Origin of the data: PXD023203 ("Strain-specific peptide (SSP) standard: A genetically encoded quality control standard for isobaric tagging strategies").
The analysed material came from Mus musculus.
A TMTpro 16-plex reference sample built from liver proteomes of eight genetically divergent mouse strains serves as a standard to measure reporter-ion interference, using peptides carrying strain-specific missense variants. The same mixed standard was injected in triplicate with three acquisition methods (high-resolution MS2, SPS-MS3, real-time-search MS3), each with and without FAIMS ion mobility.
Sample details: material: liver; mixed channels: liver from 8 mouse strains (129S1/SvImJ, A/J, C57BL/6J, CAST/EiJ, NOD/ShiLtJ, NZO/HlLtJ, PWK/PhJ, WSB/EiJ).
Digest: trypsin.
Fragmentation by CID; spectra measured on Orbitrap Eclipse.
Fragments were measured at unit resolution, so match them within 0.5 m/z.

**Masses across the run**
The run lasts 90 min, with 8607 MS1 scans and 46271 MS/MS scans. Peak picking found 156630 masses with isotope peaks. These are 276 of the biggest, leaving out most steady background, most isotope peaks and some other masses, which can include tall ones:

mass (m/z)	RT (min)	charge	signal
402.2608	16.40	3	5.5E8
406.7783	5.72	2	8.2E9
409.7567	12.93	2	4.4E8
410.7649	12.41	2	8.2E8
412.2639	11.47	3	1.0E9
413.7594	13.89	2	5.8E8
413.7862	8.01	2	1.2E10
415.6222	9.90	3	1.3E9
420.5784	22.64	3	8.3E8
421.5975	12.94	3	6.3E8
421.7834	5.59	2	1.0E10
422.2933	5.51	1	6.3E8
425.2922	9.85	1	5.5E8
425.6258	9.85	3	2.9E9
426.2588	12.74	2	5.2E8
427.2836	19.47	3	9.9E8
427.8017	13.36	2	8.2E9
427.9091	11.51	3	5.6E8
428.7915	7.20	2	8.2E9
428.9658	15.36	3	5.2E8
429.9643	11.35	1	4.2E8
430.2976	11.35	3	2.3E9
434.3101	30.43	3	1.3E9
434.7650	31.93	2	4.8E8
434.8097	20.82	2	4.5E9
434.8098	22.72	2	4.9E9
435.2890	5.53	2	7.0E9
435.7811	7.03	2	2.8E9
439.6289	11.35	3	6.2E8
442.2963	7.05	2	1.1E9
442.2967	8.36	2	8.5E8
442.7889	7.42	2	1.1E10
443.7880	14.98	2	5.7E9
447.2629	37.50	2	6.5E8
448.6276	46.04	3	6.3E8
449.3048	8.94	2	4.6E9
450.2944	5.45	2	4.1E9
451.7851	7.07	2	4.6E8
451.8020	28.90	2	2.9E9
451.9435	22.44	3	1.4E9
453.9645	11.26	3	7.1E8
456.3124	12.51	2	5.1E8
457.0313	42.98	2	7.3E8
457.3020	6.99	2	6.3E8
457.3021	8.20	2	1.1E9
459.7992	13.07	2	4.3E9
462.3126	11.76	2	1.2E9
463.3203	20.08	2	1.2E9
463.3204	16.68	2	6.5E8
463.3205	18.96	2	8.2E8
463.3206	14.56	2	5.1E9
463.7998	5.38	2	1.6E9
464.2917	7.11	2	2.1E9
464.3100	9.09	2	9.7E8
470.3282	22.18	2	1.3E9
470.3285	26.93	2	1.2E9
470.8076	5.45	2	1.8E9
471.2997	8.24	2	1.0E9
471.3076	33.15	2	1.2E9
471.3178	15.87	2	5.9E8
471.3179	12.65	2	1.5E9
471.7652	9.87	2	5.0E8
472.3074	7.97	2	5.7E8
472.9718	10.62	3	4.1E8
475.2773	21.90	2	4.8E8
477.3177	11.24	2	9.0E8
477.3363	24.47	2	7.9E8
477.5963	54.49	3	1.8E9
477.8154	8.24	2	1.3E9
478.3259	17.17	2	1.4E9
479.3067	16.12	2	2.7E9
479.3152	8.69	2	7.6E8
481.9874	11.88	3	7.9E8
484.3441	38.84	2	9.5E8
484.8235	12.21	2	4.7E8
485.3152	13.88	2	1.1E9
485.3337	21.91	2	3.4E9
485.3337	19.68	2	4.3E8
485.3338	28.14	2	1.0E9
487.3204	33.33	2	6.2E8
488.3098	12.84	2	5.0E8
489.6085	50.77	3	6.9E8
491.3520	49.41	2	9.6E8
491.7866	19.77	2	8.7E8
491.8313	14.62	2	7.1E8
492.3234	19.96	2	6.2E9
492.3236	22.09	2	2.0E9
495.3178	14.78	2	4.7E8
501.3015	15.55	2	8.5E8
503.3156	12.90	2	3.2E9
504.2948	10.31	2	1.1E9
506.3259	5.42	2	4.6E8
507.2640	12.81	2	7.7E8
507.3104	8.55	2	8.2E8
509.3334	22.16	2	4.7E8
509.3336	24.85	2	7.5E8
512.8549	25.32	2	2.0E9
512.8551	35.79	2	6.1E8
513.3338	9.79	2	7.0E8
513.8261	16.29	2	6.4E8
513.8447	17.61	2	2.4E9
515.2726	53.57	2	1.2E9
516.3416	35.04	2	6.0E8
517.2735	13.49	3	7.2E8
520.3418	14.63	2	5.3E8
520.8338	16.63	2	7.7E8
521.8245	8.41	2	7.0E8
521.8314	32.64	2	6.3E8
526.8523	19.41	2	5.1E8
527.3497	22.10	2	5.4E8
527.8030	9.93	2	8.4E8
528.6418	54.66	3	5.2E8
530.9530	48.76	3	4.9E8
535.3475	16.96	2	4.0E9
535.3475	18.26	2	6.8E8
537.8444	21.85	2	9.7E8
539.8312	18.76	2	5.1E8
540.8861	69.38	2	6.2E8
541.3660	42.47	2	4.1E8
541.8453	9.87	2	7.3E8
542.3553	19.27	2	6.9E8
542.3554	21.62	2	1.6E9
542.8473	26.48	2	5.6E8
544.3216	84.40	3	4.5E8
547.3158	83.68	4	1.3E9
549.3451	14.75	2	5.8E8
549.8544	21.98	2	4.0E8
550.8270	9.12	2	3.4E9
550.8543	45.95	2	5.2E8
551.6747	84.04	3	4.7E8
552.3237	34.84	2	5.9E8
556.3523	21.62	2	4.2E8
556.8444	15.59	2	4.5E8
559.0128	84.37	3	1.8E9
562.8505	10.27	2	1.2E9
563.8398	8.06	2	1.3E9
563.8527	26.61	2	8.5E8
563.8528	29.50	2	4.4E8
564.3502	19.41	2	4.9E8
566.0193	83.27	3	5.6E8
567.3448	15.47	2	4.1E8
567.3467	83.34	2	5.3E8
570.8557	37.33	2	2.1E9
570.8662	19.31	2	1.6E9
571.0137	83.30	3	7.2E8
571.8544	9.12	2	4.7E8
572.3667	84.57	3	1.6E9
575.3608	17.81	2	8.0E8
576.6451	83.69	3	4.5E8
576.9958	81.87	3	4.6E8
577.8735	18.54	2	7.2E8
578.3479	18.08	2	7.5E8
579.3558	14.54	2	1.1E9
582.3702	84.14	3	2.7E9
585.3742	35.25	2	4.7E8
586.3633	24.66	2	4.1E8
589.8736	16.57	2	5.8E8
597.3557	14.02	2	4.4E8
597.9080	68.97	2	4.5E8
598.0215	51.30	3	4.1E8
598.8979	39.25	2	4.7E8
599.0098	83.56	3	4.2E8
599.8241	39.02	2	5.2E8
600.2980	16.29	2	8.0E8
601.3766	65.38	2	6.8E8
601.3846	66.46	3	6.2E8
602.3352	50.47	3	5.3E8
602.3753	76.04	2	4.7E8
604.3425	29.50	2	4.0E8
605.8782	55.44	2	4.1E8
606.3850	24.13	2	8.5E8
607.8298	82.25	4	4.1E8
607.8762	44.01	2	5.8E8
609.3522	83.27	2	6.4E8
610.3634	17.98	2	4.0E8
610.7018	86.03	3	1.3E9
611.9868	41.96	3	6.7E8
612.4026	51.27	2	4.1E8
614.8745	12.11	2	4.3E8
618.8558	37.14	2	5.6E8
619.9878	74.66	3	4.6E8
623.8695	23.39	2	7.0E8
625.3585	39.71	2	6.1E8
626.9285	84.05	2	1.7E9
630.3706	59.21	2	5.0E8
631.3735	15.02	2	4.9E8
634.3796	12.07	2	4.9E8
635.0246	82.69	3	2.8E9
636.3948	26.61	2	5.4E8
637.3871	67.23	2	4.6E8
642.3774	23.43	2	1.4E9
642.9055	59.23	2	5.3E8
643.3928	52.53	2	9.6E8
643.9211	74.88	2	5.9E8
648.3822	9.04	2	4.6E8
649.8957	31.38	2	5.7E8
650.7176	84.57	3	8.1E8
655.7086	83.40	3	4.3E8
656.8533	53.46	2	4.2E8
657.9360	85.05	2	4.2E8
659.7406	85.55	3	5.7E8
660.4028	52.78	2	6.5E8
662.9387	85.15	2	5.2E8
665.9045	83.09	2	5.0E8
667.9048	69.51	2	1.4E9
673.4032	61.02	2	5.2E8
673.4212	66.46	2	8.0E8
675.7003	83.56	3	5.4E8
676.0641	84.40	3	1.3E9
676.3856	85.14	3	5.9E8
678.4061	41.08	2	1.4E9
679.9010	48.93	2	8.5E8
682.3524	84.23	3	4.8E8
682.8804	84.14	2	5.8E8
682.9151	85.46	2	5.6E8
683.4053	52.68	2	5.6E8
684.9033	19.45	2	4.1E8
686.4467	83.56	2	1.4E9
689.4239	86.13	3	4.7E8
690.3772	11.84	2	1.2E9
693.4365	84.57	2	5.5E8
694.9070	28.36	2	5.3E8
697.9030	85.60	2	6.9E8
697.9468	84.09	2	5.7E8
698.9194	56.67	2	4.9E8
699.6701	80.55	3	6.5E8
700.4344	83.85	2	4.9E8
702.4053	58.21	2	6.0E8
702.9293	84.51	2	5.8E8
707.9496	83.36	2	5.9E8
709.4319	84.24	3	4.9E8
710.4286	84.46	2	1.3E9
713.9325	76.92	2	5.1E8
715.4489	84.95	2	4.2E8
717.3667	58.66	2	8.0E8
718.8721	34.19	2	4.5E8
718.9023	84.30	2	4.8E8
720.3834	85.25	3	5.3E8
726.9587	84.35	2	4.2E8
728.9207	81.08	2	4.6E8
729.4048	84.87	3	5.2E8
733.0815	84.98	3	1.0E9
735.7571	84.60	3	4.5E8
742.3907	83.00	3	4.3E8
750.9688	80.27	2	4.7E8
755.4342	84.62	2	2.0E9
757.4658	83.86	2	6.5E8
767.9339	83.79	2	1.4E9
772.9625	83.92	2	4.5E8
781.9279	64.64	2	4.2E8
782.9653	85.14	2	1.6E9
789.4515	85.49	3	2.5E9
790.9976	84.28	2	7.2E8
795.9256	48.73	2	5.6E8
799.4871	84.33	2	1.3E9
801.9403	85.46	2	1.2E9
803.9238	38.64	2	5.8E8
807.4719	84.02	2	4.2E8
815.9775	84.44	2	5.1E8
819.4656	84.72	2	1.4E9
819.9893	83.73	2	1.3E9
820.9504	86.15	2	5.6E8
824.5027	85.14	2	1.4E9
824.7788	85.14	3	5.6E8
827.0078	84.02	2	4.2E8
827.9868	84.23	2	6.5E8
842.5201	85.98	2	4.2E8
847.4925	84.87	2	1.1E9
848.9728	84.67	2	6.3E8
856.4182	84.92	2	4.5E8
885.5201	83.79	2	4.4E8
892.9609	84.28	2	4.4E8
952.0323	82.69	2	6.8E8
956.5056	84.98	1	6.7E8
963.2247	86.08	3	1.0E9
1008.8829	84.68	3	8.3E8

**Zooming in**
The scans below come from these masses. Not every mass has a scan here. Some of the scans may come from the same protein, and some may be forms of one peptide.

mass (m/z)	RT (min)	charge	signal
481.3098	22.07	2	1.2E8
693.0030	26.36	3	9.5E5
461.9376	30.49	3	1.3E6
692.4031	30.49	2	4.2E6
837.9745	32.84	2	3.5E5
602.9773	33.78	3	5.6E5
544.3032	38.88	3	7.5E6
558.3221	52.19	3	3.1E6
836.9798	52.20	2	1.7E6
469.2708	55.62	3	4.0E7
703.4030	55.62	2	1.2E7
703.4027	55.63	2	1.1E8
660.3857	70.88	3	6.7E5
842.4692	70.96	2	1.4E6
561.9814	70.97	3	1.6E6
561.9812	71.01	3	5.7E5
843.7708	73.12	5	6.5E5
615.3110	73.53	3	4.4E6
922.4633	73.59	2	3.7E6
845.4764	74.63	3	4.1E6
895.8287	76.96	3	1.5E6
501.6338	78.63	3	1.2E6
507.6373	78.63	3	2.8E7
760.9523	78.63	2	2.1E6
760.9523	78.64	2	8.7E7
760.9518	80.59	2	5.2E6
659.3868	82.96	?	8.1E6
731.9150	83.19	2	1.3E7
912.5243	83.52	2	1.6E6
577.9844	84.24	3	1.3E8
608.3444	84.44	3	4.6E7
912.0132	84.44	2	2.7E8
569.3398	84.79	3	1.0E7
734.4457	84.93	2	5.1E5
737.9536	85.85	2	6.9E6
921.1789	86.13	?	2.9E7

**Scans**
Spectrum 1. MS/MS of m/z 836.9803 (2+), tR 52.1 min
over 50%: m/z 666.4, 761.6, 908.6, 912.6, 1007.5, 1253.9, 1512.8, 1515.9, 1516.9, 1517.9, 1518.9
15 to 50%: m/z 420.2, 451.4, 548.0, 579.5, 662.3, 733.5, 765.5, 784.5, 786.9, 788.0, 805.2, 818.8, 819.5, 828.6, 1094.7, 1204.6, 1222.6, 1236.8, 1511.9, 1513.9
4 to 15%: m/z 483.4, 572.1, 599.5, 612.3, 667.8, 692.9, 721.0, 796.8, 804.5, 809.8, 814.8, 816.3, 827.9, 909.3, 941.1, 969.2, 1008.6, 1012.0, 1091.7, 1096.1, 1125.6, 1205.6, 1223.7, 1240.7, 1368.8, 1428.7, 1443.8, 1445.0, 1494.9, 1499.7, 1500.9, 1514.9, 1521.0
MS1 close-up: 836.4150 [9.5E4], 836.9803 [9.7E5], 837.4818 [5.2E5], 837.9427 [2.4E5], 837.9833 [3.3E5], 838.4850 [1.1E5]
Possible identities:
1) (tmtpro)-DQNVFVSQK(tmtpro) - confident, 99%
Protein: Collagen, type VI, alpha 3 (Col6a3, J3QQ16)
Fragment matches: 912.6 (y5), 1007.5 (b6), 666.4 (y3), 908.6 (b5), 761.6 (b4), 1253.9 (y8), 420.2 (b1), 451.4 (y1), 765.5 (y4), 1222.6 (b8), 579.5 (y2), 733.5 (a4), 662.3 (b3), 1094.7 (b7), 1204.6 (b8-H2O), 827.9 (precursor-H2O²⁺), 1008.6 (b6 13C), 1125.6 (y7), 1205.6 (b8-H2O 13C), 1223.7 (b8 13C)

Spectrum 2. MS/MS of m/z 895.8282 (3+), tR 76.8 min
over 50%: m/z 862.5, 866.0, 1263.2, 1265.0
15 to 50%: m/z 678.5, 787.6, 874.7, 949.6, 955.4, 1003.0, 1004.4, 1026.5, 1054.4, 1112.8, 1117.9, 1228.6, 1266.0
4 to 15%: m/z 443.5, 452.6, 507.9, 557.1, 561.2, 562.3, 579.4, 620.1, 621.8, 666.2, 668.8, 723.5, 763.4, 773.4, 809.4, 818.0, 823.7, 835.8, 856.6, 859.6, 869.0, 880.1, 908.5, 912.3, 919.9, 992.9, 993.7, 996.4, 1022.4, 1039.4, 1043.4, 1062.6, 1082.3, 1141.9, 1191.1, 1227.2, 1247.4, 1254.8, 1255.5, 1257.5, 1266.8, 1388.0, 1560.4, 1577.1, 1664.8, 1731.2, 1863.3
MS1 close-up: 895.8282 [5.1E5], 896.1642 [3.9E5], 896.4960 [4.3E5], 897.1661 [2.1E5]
Possible identities:
1) (tmtpro)-FAGPYDK(tmtpro)GEYSPSVQK(tmtpro) - confident, 99%
Protein: Uricase (Uox, P25688)
Fragment matches: 866.0 (y10²⁺), 862.5 (y5), 955.4 (b6), 1054.4 (b14²⁺), 787.6 (b9²⁺), 1117.9 (y15²⁺ or b15²⁺), 678.5 (y3), 1112.8 (y7), 949.6 (y6), 869.0 (b10²⁺), 557.1 (y7²⁺), 579.4 (y2), 562.3 (b3-H2O or y2-NH3), 1082.3 (y14²⁺), 1731.2 (y10), 1388.0 (b7), 621.8 (y8²⁺)

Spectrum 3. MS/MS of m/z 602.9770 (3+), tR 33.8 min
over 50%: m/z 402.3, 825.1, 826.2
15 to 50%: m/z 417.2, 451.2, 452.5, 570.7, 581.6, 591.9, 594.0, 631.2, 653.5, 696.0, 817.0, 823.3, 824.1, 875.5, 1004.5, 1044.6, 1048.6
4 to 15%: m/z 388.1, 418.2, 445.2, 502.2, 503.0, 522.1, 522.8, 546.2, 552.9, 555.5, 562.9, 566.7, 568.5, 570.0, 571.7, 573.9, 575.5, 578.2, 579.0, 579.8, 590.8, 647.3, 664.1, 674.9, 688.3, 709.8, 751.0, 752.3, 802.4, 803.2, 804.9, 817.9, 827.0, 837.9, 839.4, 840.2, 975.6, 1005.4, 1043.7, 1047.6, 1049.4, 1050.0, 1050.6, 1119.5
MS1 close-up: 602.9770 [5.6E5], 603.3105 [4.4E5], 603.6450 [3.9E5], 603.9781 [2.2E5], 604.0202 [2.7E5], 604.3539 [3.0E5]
Possible identities:
1) (tmtpro)-RQVDEAEEEIER - confident, 99%
Protein: Cingulin (Cgn, P59242)
Fragment matches: 402.3 (b4²⁺), 817.0 (b11²⁺), 696.0 (b9²⁺), 1004.5 (y8), 417.2 (y3), 631.2 (b8²⁺), 875.5 (y7), 752.3 (b10²⁺), 546.2 (y4), 1005.4 (y8 13C), 1119.5 (y9), 566.7 (b7²⁺), 688.3 (b3), 418.2 (y3 13C)

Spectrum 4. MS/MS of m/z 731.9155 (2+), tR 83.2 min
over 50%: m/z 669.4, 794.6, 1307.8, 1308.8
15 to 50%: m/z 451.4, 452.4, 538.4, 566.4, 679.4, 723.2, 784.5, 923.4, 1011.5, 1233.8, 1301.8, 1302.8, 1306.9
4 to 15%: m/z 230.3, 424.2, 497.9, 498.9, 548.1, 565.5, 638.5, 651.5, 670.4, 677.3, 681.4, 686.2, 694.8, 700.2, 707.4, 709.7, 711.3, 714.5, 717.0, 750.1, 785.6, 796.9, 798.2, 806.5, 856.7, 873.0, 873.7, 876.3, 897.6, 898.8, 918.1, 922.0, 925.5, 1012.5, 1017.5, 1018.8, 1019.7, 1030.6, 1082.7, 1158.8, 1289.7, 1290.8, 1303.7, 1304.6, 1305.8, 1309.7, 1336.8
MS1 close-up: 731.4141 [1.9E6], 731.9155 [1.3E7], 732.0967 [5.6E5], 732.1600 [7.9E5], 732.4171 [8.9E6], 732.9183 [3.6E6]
Possible identities:
1) (tmtpro)-FNIDMSK(tmtpro) - confident, 99%
Protein: Uricase (Uox, P25688)
Fragment matches: 794.6 (b4), 669.4 (y3), 1011.5 (y6), 784.5 (y4), 679.4 (b3), 538.4 (y2 or a2), 723.2 (precursor-H2O²⁺), 452.4 (b1), 566.4 (b2), 451.4 (y1), 925.5 (b5), 897.6 (y5), 670.4 (y3 13C), 785.6 (y4 13C), 424.2 (a1)

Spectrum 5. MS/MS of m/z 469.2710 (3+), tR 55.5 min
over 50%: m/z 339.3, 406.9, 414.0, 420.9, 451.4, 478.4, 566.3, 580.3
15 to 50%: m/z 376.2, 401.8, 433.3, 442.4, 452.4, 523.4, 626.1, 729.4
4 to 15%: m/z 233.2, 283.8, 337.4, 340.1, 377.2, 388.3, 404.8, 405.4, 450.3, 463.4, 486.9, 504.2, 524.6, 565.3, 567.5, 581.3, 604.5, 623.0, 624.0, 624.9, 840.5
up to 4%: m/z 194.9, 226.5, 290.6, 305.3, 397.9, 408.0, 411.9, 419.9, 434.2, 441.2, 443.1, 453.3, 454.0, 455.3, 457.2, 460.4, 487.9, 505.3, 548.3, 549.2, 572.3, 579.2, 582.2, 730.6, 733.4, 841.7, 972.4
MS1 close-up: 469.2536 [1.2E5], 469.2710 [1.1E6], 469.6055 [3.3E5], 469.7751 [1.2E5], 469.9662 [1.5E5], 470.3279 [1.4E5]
Possible identities:
1) (tmtpro)-FAGPYDK(tmtpro) - confident, 99%
Protein: Uricase (Uox, P25688)
Fragment matches: 566.3 (y2), 580.3 (b3), 420.9 (b5²⁺), 451.4 (y1), 414.0 (y4²⁺), 339.3 (b4²⁺), 523.4 (b2), 433.3 (y1-H2O or y5-H2O²⁺), 442.4 (y5²⁺), 729.4 (y3), 567.5 (y2 13C), 581.3 (b3 13C), 283.8 (y2²⁺), 404.8 (y4-H2O²⁺), 463.4 (precursor-H2O³⁺), 840.5 (b5), 730.6 (y3 13C), 548.3 (y2-H2O), 411.9 (b5-H2O²⁺)

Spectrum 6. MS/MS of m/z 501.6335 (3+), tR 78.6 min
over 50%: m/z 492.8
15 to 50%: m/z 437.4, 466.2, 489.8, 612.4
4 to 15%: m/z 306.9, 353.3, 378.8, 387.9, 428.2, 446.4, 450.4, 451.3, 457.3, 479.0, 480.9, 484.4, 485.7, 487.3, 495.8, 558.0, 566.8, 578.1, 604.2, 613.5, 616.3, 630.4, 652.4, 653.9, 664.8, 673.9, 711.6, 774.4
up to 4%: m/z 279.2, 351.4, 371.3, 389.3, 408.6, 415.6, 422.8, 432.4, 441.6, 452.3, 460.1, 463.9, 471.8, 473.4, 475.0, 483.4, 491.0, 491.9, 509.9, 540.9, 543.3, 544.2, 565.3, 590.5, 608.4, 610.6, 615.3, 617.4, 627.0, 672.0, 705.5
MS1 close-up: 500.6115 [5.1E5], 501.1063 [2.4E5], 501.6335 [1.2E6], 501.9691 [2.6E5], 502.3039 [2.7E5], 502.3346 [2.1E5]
Possible identities: unassigned

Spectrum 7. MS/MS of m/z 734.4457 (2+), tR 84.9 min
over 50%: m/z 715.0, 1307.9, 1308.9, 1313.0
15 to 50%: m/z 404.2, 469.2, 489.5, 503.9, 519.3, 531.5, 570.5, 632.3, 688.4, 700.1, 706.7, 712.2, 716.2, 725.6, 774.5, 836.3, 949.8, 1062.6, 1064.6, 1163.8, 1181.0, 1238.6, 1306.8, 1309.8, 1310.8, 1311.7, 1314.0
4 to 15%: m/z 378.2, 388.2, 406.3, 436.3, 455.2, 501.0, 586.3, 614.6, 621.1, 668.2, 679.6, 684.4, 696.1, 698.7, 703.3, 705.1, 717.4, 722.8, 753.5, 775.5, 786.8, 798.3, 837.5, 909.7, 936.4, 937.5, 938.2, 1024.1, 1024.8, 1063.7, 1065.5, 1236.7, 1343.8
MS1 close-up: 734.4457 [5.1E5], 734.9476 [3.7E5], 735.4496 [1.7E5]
Possible identities:
1) (tmtpro)-TLIAAYSGVLR - confident, 99%
Protein: Diacylglycerol O-acyltransferase 2 (Dgat2, Q9DCV3)
Fragment matches: 632.3 (b3), 836.3 (y8), 519.3 (b2), 774.5 (b5), 531.5 (y5), 1062.6 (y10), 725.6 (precursor-H2O²⁺), 703.3 (b4), 406.3 (b1), 937.5 (b6), 378.2 (a1), 614.6 (b3-H2O), 837.5 (y8 13C), 909.7 (a6), 775.5 (b5 13C)

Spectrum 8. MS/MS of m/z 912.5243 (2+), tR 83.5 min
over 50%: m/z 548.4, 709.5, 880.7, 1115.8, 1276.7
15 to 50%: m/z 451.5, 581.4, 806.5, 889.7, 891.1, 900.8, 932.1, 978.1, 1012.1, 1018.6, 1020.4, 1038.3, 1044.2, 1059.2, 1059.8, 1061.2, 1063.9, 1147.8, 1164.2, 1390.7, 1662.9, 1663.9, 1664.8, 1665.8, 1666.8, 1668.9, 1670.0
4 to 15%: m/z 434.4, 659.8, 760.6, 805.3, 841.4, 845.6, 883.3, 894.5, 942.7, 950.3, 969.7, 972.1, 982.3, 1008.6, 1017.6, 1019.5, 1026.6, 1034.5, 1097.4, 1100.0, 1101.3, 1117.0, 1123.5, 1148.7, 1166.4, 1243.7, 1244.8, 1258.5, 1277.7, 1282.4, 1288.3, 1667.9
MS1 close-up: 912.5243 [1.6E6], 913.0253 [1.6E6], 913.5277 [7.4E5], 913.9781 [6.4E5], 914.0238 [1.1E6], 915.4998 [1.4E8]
Possible identities:
1) (tmtpro)-EFQPLVEEPK(tmtpro) - confident, 99%
Protein: Albumin (Alb, P07724)
Fragment matches: 1115.8 (y7), 548.4 (y2), 709.5 (b3), 1276.7 (b8), 1018.6 (y6 or b6), 806.5 (y4 or b4), 1147.8 (b7), 1390.7 (y9), 581.4 (b2), 451.5 (y1), 434.4 (b1), 1148.7 (b7 13C), 1277.7 (b8 13C), 1243.7 (y8)

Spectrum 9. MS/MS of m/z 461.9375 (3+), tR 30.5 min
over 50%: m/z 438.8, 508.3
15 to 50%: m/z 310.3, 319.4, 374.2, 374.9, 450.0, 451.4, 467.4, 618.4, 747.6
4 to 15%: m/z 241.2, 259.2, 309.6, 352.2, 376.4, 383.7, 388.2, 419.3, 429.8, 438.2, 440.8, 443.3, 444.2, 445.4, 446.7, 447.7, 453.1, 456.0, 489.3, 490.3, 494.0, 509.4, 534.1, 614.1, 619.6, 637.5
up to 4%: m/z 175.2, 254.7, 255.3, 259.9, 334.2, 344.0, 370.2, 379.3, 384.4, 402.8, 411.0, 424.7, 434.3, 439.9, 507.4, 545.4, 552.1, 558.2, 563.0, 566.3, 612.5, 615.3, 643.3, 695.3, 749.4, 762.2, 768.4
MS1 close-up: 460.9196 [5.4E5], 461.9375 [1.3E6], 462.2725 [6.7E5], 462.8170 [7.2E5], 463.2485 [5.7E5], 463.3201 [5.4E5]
Possible identities:
1) (tmtpro)-ALEEEGK(tmtpro) - confident, 99%
Protein: Cingulin (Cgn, P59242)
Fragment matches: 438.8 (b5²⁺), 508.3 (y2), 618.4 (b3), 747.6 (b4), 451.4 (y1), 467.4 (b6²⁺), 374.2 (b4²⁺), 319.4 (y3²⁺), 456.0 (precursor-H2O³⁺), 489.3 (b2), 429.8 (b5-H2O²⁺), 509.4 (y2 13C), 376.4 (b1), 637.5 (y3)

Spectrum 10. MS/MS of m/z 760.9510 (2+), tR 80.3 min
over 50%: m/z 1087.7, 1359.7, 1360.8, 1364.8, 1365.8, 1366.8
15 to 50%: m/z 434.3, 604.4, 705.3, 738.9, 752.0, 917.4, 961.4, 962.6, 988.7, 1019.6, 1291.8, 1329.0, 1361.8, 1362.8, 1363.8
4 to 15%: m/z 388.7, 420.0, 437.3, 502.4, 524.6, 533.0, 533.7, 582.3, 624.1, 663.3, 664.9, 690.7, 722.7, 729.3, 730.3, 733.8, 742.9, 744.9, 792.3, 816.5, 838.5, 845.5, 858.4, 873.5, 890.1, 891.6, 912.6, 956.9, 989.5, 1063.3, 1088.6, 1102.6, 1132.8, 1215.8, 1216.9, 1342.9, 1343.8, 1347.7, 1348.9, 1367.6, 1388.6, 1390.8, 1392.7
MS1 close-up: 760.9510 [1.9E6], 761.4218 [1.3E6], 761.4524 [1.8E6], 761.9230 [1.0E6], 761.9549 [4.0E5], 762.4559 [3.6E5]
Possible identities:
1) (tmtpro)-EVATSVQLTLR - confident, 99%
Protein: Uricase (Uox, P25688)
Fragment matches: 1087.7 (y10), 1019.6 (b7), 434.3 (b1), 988.7 (y9), 752.0 (precursor-H2O²⁺), 917.4 (y8), 604.4 (b3), 502.4 (y4), 816.5 (y7), 1132.8 (b8), 1088.6 (y10 13C), 1215.8 (b9-H2O), 891.6 (b6), 989.5 (y9 13C), 873.5 (b6-H2O)

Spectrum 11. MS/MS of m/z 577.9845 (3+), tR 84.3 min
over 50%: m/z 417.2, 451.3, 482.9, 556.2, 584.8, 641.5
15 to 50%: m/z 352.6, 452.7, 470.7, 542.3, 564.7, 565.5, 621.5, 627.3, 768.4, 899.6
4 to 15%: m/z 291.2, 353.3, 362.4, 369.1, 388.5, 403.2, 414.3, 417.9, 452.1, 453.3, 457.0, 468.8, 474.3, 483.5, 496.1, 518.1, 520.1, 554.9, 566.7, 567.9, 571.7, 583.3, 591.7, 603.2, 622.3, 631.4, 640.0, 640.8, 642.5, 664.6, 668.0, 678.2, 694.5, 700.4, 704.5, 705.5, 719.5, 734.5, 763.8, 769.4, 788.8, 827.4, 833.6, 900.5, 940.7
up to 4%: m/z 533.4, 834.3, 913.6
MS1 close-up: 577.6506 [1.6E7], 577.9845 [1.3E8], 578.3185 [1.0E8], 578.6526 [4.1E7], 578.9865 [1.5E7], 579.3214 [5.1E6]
Possible identities:
1) (tmtpro)-FDHEMFGLK(tmtpro) - confident, 99%
Protein: Flavin-containing monooxygenase 5 (Fmo5, P97872)
Fragment matches: 641.5 (b8²⁺), 451.3 (y1), 584.8 (b7²⁺), 556.2 (b6²⁺), 482.9 (b5²⁺), 417.2 (b4²⁺), 621.5 (y3), 768.4 (y4), 352.6 (b3²⁺), 899.6 (y5), 564.7 (y2), 640.8 (y8²⁺), 769.4 (y4 13C), 900.5 (y5 13C), 704.5 (b3)

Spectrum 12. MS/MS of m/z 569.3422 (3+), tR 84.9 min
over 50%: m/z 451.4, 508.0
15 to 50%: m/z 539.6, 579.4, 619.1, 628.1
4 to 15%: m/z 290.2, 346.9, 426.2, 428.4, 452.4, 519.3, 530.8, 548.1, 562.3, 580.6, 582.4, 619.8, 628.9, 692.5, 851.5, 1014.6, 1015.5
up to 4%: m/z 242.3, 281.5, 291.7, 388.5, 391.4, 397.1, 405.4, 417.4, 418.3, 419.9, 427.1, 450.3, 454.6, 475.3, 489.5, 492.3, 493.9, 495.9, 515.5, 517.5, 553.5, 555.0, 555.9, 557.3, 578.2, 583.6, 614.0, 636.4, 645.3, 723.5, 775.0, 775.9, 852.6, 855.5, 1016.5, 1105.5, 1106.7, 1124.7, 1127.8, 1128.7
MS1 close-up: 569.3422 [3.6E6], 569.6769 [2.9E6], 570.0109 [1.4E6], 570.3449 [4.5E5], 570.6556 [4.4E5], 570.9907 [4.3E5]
Possible identities:
1) (tmtpro)-IAFSQYLQK(tmtpro) - confident, 99%
Protein: Albumin (Alb, P07724)
Fragment matches: 508.0 (b6²⁺), 451.4 (y1), 579.4 (y2), 628.1 (b8²⁺), 1014.6 (b6), 452.4 (y1 13C), 851.5 (b5), 562.3 (y2-NH3), 346.9 (y3²⁺), 692.5 (y3), 1015.5 (b6 13C), 426.2 (b5²⁺), 428.4 (y4²⁺), 290.2 (y2²⁺), 580.6 (y2 13C), 636.4 (b3), 1127.8 (b7), 417.4 (b5-H2O²⁺), 852.6 (b5 13C), 723.5 (b4), 1128.7 (b7 13C)

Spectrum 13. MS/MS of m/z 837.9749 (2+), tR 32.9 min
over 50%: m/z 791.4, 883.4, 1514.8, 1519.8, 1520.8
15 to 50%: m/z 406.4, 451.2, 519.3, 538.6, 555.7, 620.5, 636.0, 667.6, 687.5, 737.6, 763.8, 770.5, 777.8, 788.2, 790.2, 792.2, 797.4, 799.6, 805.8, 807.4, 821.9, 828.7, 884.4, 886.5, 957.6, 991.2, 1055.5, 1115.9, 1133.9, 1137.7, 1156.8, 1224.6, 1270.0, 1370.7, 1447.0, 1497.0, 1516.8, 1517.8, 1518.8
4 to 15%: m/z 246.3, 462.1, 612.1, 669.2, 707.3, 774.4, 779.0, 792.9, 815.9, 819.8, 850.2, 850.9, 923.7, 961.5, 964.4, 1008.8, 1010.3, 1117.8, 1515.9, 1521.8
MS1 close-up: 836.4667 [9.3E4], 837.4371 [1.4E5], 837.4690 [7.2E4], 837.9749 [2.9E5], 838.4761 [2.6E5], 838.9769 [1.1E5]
Possible identities:
1) (tmtpro)-TLTGTTEESK(tmtpro) - confident, 98%
Protein: Collagen, type VI, alpha 3 (Col6a3, J3QQ16)
Fragment matches: 828.7 (precursor-H2O²⁺), 667.6 (y3), 1055.5 (y7), 1137.7 (b8), 1156.8 (y8), 620.5 (b3), 451.2 (y1), 538.6 (y2), 1270.0 (y9), 1224.6 (b9), 406.4 (b1), 519.3 (b2), 1008.8 (b7)

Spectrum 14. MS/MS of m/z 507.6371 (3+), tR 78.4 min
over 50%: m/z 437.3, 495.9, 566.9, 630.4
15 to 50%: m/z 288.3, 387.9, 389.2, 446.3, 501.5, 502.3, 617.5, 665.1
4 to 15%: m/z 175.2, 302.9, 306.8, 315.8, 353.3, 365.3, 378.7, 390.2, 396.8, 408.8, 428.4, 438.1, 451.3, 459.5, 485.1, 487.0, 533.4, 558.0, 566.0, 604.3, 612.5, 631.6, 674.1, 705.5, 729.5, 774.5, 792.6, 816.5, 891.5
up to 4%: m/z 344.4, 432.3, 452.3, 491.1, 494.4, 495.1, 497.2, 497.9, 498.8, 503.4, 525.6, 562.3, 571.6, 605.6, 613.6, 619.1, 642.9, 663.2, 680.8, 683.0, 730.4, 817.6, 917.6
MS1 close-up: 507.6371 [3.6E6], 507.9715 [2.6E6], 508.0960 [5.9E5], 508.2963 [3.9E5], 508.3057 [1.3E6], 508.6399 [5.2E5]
The same neutral mass as scan 10, in a different charge state, but 2 min earlier. Shared peaks include scan 10's b3, b6, y4, y7 and y8.
Possible identities:
1) (tmtpro)-EVATSVQLTLR - confident, 99%
Protein: Uricase (Uox, P25688)
Fragment matches: 437.3 (b6-H2O²⁺), 630.4 (y5), 566.9 (b8²⁺), 617.5 (b9²⁺), 446.3 (b6²⁺), 389.2 (y3), 387.9 (b5-H2O²⁺), 501.5 (b7-H2O²⁺), 502.3 (y4), 288.3 (y2), 665.1 (b10-H2O²⁺), 774.5 (b5-H2O), 459.5 (y8²⁺), 604.3 (b3), 353.3 (b4²⁺), 315.8 (y5²⁺), 705.5 (b4), 631.6 (y5 13C), 408.8 (y7²⁺), 729.5 (y6), 816.5 (y7), 533.4 (b2), 792.6 (b5), 891.5 (b6), 365.3 (y6²⁺), 175.2 (y1), 390.2 (y3 13C), 396.8 (b5²⁺), 503.4 (y4 13C), 730.4 (y6 13C), 917.6 (y8), 817.6 (y7 13C)

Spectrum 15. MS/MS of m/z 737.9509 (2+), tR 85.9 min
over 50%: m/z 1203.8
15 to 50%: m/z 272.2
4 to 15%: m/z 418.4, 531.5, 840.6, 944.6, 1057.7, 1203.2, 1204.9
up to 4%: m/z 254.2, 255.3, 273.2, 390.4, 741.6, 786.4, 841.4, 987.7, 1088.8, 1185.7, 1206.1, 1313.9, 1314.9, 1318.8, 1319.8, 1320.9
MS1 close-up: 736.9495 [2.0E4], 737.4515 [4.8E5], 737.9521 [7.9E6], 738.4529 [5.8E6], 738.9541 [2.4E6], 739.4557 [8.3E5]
Possible identities:
1) (tmtpro)-ILPLVFTDPR - confident, 99%
Protein: Flavin-containing monooxygenase 5 (Fmo5, P97872)
Fragment matches: 1203.8 (b8), 272.2 (y2), 1204.9 (b8 13C), 531.5 (b2), 418.4 (b1), 944.6 (y8), 840.6 (b5), 1057.7 (y9), 254.2 (y2-H2O), 741.6 (b4), 1088.8 (b7), 390.4 (a1), 841.4 (b5 13C), 987.7 (b6)

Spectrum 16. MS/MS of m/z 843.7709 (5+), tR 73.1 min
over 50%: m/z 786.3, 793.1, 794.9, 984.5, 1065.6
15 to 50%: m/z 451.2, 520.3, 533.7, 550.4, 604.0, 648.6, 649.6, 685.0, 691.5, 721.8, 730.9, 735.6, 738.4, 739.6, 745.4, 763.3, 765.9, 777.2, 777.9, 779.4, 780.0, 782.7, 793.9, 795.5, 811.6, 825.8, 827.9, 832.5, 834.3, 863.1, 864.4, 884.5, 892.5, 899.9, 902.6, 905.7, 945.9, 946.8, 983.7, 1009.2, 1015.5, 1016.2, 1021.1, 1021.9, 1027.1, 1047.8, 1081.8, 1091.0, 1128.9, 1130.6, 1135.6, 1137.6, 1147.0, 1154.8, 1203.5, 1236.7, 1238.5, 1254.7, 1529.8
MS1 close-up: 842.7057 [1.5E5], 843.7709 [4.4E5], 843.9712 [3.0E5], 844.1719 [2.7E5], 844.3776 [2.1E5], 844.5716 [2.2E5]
Possible identities:
1) (tmtpro)-DLDEDEDEDEDDVGEHEDDHPGMEVVLHEDK(tmtpro) - confident, 99%
Protein: 116 kDa U5 small nuclear ribonucleoprotein component (Eftud2, O08810)
Fragment matches: 1065.6 (y25³⁺), 984.5 (y23³⁺), 793.1 (y18³⁺), 648.6 (b3), 1091.0 (b26³⁺), 892.5 (b5), 945.9 (y5 or y22³⁺), 451.2 (y1), 1128.9 (b27³⁺), 905.7 (y13²⁺), 1081.8 (b16²⁺), 1203.5 (b18²⁺), 1147.0 (y27³⁺), 649.6 (b3 13C), 832.5 (y4), 1238.5 (y19²⁺)

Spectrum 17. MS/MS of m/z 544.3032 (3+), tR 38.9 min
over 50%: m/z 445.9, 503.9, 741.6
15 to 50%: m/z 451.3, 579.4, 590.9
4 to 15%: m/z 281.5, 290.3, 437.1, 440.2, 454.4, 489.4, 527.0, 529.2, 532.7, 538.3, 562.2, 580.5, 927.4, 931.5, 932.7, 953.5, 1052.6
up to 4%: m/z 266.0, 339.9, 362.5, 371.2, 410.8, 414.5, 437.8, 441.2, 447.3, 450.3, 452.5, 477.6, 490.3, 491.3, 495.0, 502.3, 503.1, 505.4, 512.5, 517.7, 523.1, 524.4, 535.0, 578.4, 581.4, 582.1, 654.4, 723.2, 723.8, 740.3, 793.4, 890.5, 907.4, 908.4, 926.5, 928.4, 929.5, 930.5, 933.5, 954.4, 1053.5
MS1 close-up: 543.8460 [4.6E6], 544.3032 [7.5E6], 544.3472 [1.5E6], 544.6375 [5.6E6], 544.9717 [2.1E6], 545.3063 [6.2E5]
Possible identities:
1) (tmtpro)-GEYSPS(fo)VQK(tmtpro) - probable, 90%
Protein: Uricase (Uox, P25688)
Fragment matches: 445.9 (y5²⁺), 741.6 (b4), 451.3 (y1), 579.4 (y2), 590.9 (b8²⁺), 290.3 (y2²⁺), 527.0 (b7²⁺), 1052.6 (b7), 580.5 (y2 13C), 489.4 (y6²⁺), 953.5 (b6), 452.5 (y1 13C), 339.9 (y3²⁺), 410.8 (b5-H2O²⁺), 654.4 (b3), 1053.5 (b7 13C), 793.4 (y4), 954.4 (b6 13C)

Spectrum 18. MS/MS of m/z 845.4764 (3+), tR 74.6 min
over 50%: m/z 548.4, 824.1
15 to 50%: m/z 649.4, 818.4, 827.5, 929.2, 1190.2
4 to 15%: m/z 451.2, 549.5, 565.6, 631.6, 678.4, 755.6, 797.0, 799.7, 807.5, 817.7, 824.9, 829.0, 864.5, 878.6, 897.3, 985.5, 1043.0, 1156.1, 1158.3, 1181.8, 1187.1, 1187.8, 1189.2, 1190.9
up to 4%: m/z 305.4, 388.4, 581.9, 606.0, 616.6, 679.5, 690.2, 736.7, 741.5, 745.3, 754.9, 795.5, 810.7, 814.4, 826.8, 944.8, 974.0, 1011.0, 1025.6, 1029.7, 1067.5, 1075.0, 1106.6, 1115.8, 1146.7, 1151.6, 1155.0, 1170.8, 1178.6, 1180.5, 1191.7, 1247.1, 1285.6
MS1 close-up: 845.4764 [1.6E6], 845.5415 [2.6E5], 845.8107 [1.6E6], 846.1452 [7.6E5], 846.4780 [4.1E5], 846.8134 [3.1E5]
Possible identities:
1) (tmtpro)-K(tmtpro)LPSQSEMM(ox)AEINK(tmtpro) - confident, 98%
Protein: Flavin-containing monooxygenase 5 (Fmo5, P97872)
Fragment matches: 548.4 (y2-NH3), 929.2 (b11²⁺), 451.2 (y1), 829.0 (b9²⁺), 985.5 (b12²⁺), 755.6 (b8²⁺), 1043.0 (b13²⁺), 807.5 (y4), 565.6 (y2), 864.5 (b10²⁺), 678.4 (y3), 549.5 (y2-NH3 13C), 878.6 (y5), 1025.6 (y6), 1285.6 (y8), 679.5 (y3 13C)

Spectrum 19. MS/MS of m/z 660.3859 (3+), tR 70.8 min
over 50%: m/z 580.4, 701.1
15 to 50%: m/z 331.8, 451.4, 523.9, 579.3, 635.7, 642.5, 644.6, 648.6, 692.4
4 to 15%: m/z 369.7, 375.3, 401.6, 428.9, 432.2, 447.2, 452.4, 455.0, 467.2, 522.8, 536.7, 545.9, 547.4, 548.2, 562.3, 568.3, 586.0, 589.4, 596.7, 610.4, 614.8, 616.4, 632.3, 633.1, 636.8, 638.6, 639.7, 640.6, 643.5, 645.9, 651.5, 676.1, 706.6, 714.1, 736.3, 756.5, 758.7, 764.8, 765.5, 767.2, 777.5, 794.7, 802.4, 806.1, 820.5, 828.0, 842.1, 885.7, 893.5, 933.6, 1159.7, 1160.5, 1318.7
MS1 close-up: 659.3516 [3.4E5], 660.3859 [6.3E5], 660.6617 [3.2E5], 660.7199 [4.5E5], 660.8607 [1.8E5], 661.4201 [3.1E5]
Possible identities:
1) (tmtpro)-ELEQQNLQLQK(tmtpro) - confident, 99%
Protein: Cingulin (Cgn, P59242)
Fragment matches: 701.1 (b9²⁺), 580.4 (b7²⁺), 451.4 (y1), 579.3 (y2), 692.4 (y3), 644.6 (b8²⁺), 523.9 (b6²⁺), 820.5 (y4), 1159.7 (b7), 764.8 (b10²⁺ or y10-H2O²⁺), 676.1 (b3), 467.2 (y5²⁺ or b5²⁺), 933.6 (y5), 452.4 (y1 13C), 547.4 (b2), 562.3 (y2-NH3), 802.4 (y4-H2O), 1160.5 (b7 13C)

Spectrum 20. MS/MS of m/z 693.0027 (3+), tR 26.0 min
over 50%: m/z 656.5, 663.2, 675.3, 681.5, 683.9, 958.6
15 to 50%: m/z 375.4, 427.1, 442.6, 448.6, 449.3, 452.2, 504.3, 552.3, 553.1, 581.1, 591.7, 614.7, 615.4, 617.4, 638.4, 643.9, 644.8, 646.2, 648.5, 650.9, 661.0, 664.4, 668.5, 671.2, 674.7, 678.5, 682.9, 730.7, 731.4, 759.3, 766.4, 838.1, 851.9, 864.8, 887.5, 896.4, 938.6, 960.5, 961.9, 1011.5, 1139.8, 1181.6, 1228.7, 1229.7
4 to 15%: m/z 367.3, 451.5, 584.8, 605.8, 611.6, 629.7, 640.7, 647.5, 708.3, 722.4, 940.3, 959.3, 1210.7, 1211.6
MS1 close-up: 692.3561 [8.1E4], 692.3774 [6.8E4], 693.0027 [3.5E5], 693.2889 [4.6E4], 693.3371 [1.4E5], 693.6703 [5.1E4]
Possible identities:
1) (tmtpro)-SMQDATQDHAALEAER - confident, 99%
Protein: Cingulin (Cgn, P59242)
Fragment matches: 656.5 (y12²⁺), 766.4 (b4), 759.3 (y7), 375.4 (y3), 1181.6 (b8), 504.3 (y4), 887.5 (b14²⁺), 938.6 (b6), 650.9 (b9-H2O²⁺), 1011.5 (y9), 851.9 (b13²⁺), 617.4 (y5)

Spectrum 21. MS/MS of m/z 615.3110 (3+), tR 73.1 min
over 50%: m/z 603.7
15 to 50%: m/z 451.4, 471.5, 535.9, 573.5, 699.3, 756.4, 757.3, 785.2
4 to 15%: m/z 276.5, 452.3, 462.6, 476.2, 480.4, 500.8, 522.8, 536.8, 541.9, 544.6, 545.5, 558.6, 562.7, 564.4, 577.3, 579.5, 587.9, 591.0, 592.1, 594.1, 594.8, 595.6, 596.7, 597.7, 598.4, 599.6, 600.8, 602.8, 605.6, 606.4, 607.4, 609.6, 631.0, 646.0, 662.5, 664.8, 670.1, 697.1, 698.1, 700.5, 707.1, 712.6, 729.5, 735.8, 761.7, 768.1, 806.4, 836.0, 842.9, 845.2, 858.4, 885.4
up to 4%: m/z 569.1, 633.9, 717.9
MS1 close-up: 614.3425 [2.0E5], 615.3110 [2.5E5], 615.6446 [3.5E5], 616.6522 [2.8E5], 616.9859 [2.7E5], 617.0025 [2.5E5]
Possible identities:
1) (tmtpro)-DTCFSTEGPNLVTR - probable, 90%
Protein: Albumin (Alb, P07724)
Fragment matches: 535.9 (b7-H2O²⁺), 573.5 (b8²⁺), 756.4 (y7), 699.3 (y6), 785.2 (b12²⁺), 670.1 (b10-H2O²⁺), 700.5 (y6 13C), 858.4 (b5), 885.4 (y8)

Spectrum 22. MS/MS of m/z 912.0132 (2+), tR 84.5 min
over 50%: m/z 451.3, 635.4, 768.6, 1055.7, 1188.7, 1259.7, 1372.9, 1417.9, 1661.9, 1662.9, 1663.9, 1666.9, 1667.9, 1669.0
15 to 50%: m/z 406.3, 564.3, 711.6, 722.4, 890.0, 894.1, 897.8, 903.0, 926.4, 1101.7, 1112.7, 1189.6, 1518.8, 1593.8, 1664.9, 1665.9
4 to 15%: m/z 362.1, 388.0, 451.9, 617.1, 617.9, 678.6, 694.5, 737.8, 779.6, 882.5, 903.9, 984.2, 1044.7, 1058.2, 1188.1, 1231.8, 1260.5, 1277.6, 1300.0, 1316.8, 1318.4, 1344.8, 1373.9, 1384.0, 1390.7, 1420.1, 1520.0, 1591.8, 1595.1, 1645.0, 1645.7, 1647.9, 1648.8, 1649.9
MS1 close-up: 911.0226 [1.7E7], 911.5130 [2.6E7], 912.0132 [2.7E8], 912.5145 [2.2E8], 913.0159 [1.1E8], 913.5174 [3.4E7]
Possible identities:
1) (tmtpro)-TTQSGFEGFLK(tmtpro) - confident, 99%
Protein: Uricase (Uox, P25688)
Fragment matches: 1055.7 (b7), 1188.7 (y8), 1372.9 (b10), 768.6 (y4), 451.3 (y1), 1259.7 (b9), 1417.9 (y10), 635.4 (b3), 1101.7 (y7), 897.8 (y5), 722.4 (b4), 564.3 (y2), 1112.7 (b8), 1189.6 (y8 13C), 406.3 (b1), 903.0 (precursor-H2O²⁺), 711.6 (y3), 1044.7 (y6), 694.5 (y3-NH3 or a4), 779.6 (b5), 1316.8 (y9), 1373.9 (b10 13C), 1344.8 (a10), 1231.8 (a9)

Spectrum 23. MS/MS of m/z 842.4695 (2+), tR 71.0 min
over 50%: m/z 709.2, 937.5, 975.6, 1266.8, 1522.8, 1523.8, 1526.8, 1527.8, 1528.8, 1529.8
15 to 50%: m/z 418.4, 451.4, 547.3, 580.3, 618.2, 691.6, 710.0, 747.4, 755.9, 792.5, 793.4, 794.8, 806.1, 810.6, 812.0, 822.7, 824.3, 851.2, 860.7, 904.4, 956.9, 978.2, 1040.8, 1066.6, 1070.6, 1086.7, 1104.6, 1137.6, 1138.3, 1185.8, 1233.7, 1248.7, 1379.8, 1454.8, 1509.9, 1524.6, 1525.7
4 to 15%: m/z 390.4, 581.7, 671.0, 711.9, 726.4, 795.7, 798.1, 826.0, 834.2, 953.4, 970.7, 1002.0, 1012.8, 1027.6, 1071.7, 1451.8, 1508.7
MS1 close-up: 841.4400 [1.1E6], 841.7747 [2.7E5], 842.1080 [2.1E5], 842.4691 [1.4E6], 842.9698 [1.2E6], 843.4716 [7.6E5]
Possible identities:
1) (tmtpro)-LEAELDEEK(tmtpro) - confident, 99%
Protein: Cingulin (Cgn, P59242)
Fragment matches: 975.6 (b6), 709.2 (y3), 1266.8 (y8), 937.5 (y5), 1233.7 (b8), 451.4 (y1), 824.3 (y4), 1066.6 (y6), 1137.6 (y7), 1104.6 (b7), 747.4 (b4), 618.2 (b3), 418.4 (b1), 860.7 (b5), 580.3 (y2), 547.3 (b2), 1248.7 (y8-H2O), 1086.7 (b7-H2O), 390.4 (a1)

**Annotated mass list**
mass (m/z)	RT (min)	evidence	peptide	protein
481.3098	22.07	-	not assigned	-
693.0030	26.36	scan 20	(tmtpro)-SMQDATQDHAALEAER	Cgn
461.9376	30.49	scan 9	(tmtpro)-ALEEEGK(tmtpro)	Cgn
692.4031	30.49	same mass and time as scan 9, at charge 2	(tmtpro)-ALEEEGK(tmtpro)	Cgn
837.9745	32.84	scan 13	(tmtpro)-TLTGTTEESK(tmtpro)	Col6a3
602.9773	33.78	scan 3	(tmtpro)-RQVDEAEEEIER	Cgn
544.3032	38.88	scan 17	(tmtpro)-GEYSPS(fo)VQK(tmtpro)	Uox
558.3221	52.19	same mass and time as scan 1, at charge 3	(tmtpro)-DQNVFVSQK(tmtpro)	Col6a3
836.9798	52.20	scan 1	(tmtpro)-DQNVFVSQK(tmtpro)	Col6a3
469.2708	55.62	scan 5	(tmtpro)-FAGPYDK(tmtpro)	Uox
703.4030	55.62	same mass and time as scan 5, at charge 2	(tmtpro)-FAGPYDK(tmtpro)	Uox
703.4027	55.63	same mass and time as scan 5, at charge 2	(tmtpro)-FAGPYDK(tmtpro)	Uox
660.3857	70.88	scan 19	(tmtpro)-ELEQQNLQLQK(tmtpro)	Cgn
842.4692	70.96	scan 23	(tmtpro)-LEAELDEEK(tmtpro)	Cgn
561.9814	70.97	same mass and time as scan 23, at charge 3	(tmtpro)-LEAELDEEK(tmtpro)	Cgn
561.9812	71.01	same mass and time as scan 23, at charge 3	(tmtpro)-LEAELDEEK(tmtpro)	Cgn
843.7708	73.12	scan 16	(tmtpro)-DLDEDEDEDEDDVGEHEDDHPGMEVVLHEDK(tmtpro)	Eftud2
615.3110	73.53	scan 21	(tmtpro)-DTCFSTEGPNLVTR	Alb
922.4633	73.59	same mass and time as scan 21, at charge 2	(tmtpro)-DTCFSTEGPNLVTR	Alb
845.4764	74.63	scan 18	(tmtpro)-K(tmtpro)LPSQSEMM(ox)AEINK(tmtpro)	Fmo5
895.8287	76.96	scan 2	(tmtpro)-FAGPYDK(tmtpro)GEYSPSVQK(tmtpro)	Uox
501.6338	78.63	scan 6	not assigned	-
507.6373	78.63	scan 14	(tmtpro)-EVATSVQLTLR	Uox
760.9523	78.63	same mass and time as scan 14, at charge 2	(tmtpro)-EVATSVQLTLR	Uox
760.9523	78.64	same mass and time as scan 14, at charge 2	(tmtpro)-EVATSVQLTLR	Uox
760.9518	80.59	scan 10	(tmtpro)-EVATSVQLTLR	Uox
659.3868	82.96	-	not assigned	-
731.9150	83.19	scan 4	(tmtpro)-FNIDMSK(tmtpro)	Uox
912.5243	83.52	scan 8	(tmtpro)-EFQPLVEEPK(tmtpro)	Alb
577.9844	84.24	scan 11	(tmtpro)-FDHEMFGLK(tmtpro)	Fmo5
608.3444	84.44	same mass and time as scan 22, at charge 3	(tmtpro)-TTQSGFEGFLK(tmtpro)	Uox
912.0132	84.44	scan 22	(tmtpro)-TTQSGFEGFLK(tmtpro)	Uox
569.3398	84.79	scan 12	(tmtpro)-IAFSQYLQK(tmtpro)	Alb
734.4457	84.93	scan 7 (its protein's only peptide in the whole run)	(tmtpro)-TLIAAYSGVLR	Dgat2 (rests on one peptide)
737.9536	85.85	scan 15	(tmtpro)-ILPLVFTDPR	Fmo5
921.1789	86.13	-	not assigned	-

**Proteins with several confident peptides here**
- Scans 1 and 13: 2 peptides of Collagen, type VI, alpha 3 (Col6a3, J3QQ16). These scans cover residues 218-227 and 1238-1246 of its 2677 residues.
- Scans 2, 4, 5, 10, 14, 17 and 22: 6 peptides of Uricase (Uox, P25688). These scans cover residues 42-52, 165-175, 221-236 and 265-271 of its 303 residues.
- Scans 3, 9, 19, 20 and 23: 5 peptides of Cingulin (Cgn, P59242). These scans cover residues 520-535, 666-676, 810-816, 962-970 and 1100-1111 of its 1191 residues.
- Scans 8, 12 and 21: 3 peptides of Albumin (Alb, P07724). These scans cover residues 49-57, 400-409 and 589-602 of its 608 residues.
- Scans 11, 15 and 18: 3 peptides of Flavin-containing monooxygenase 5 (Fmo5, P97872). These scans cover residues 265-273, 398-411 and 449-458 of its 533 residues.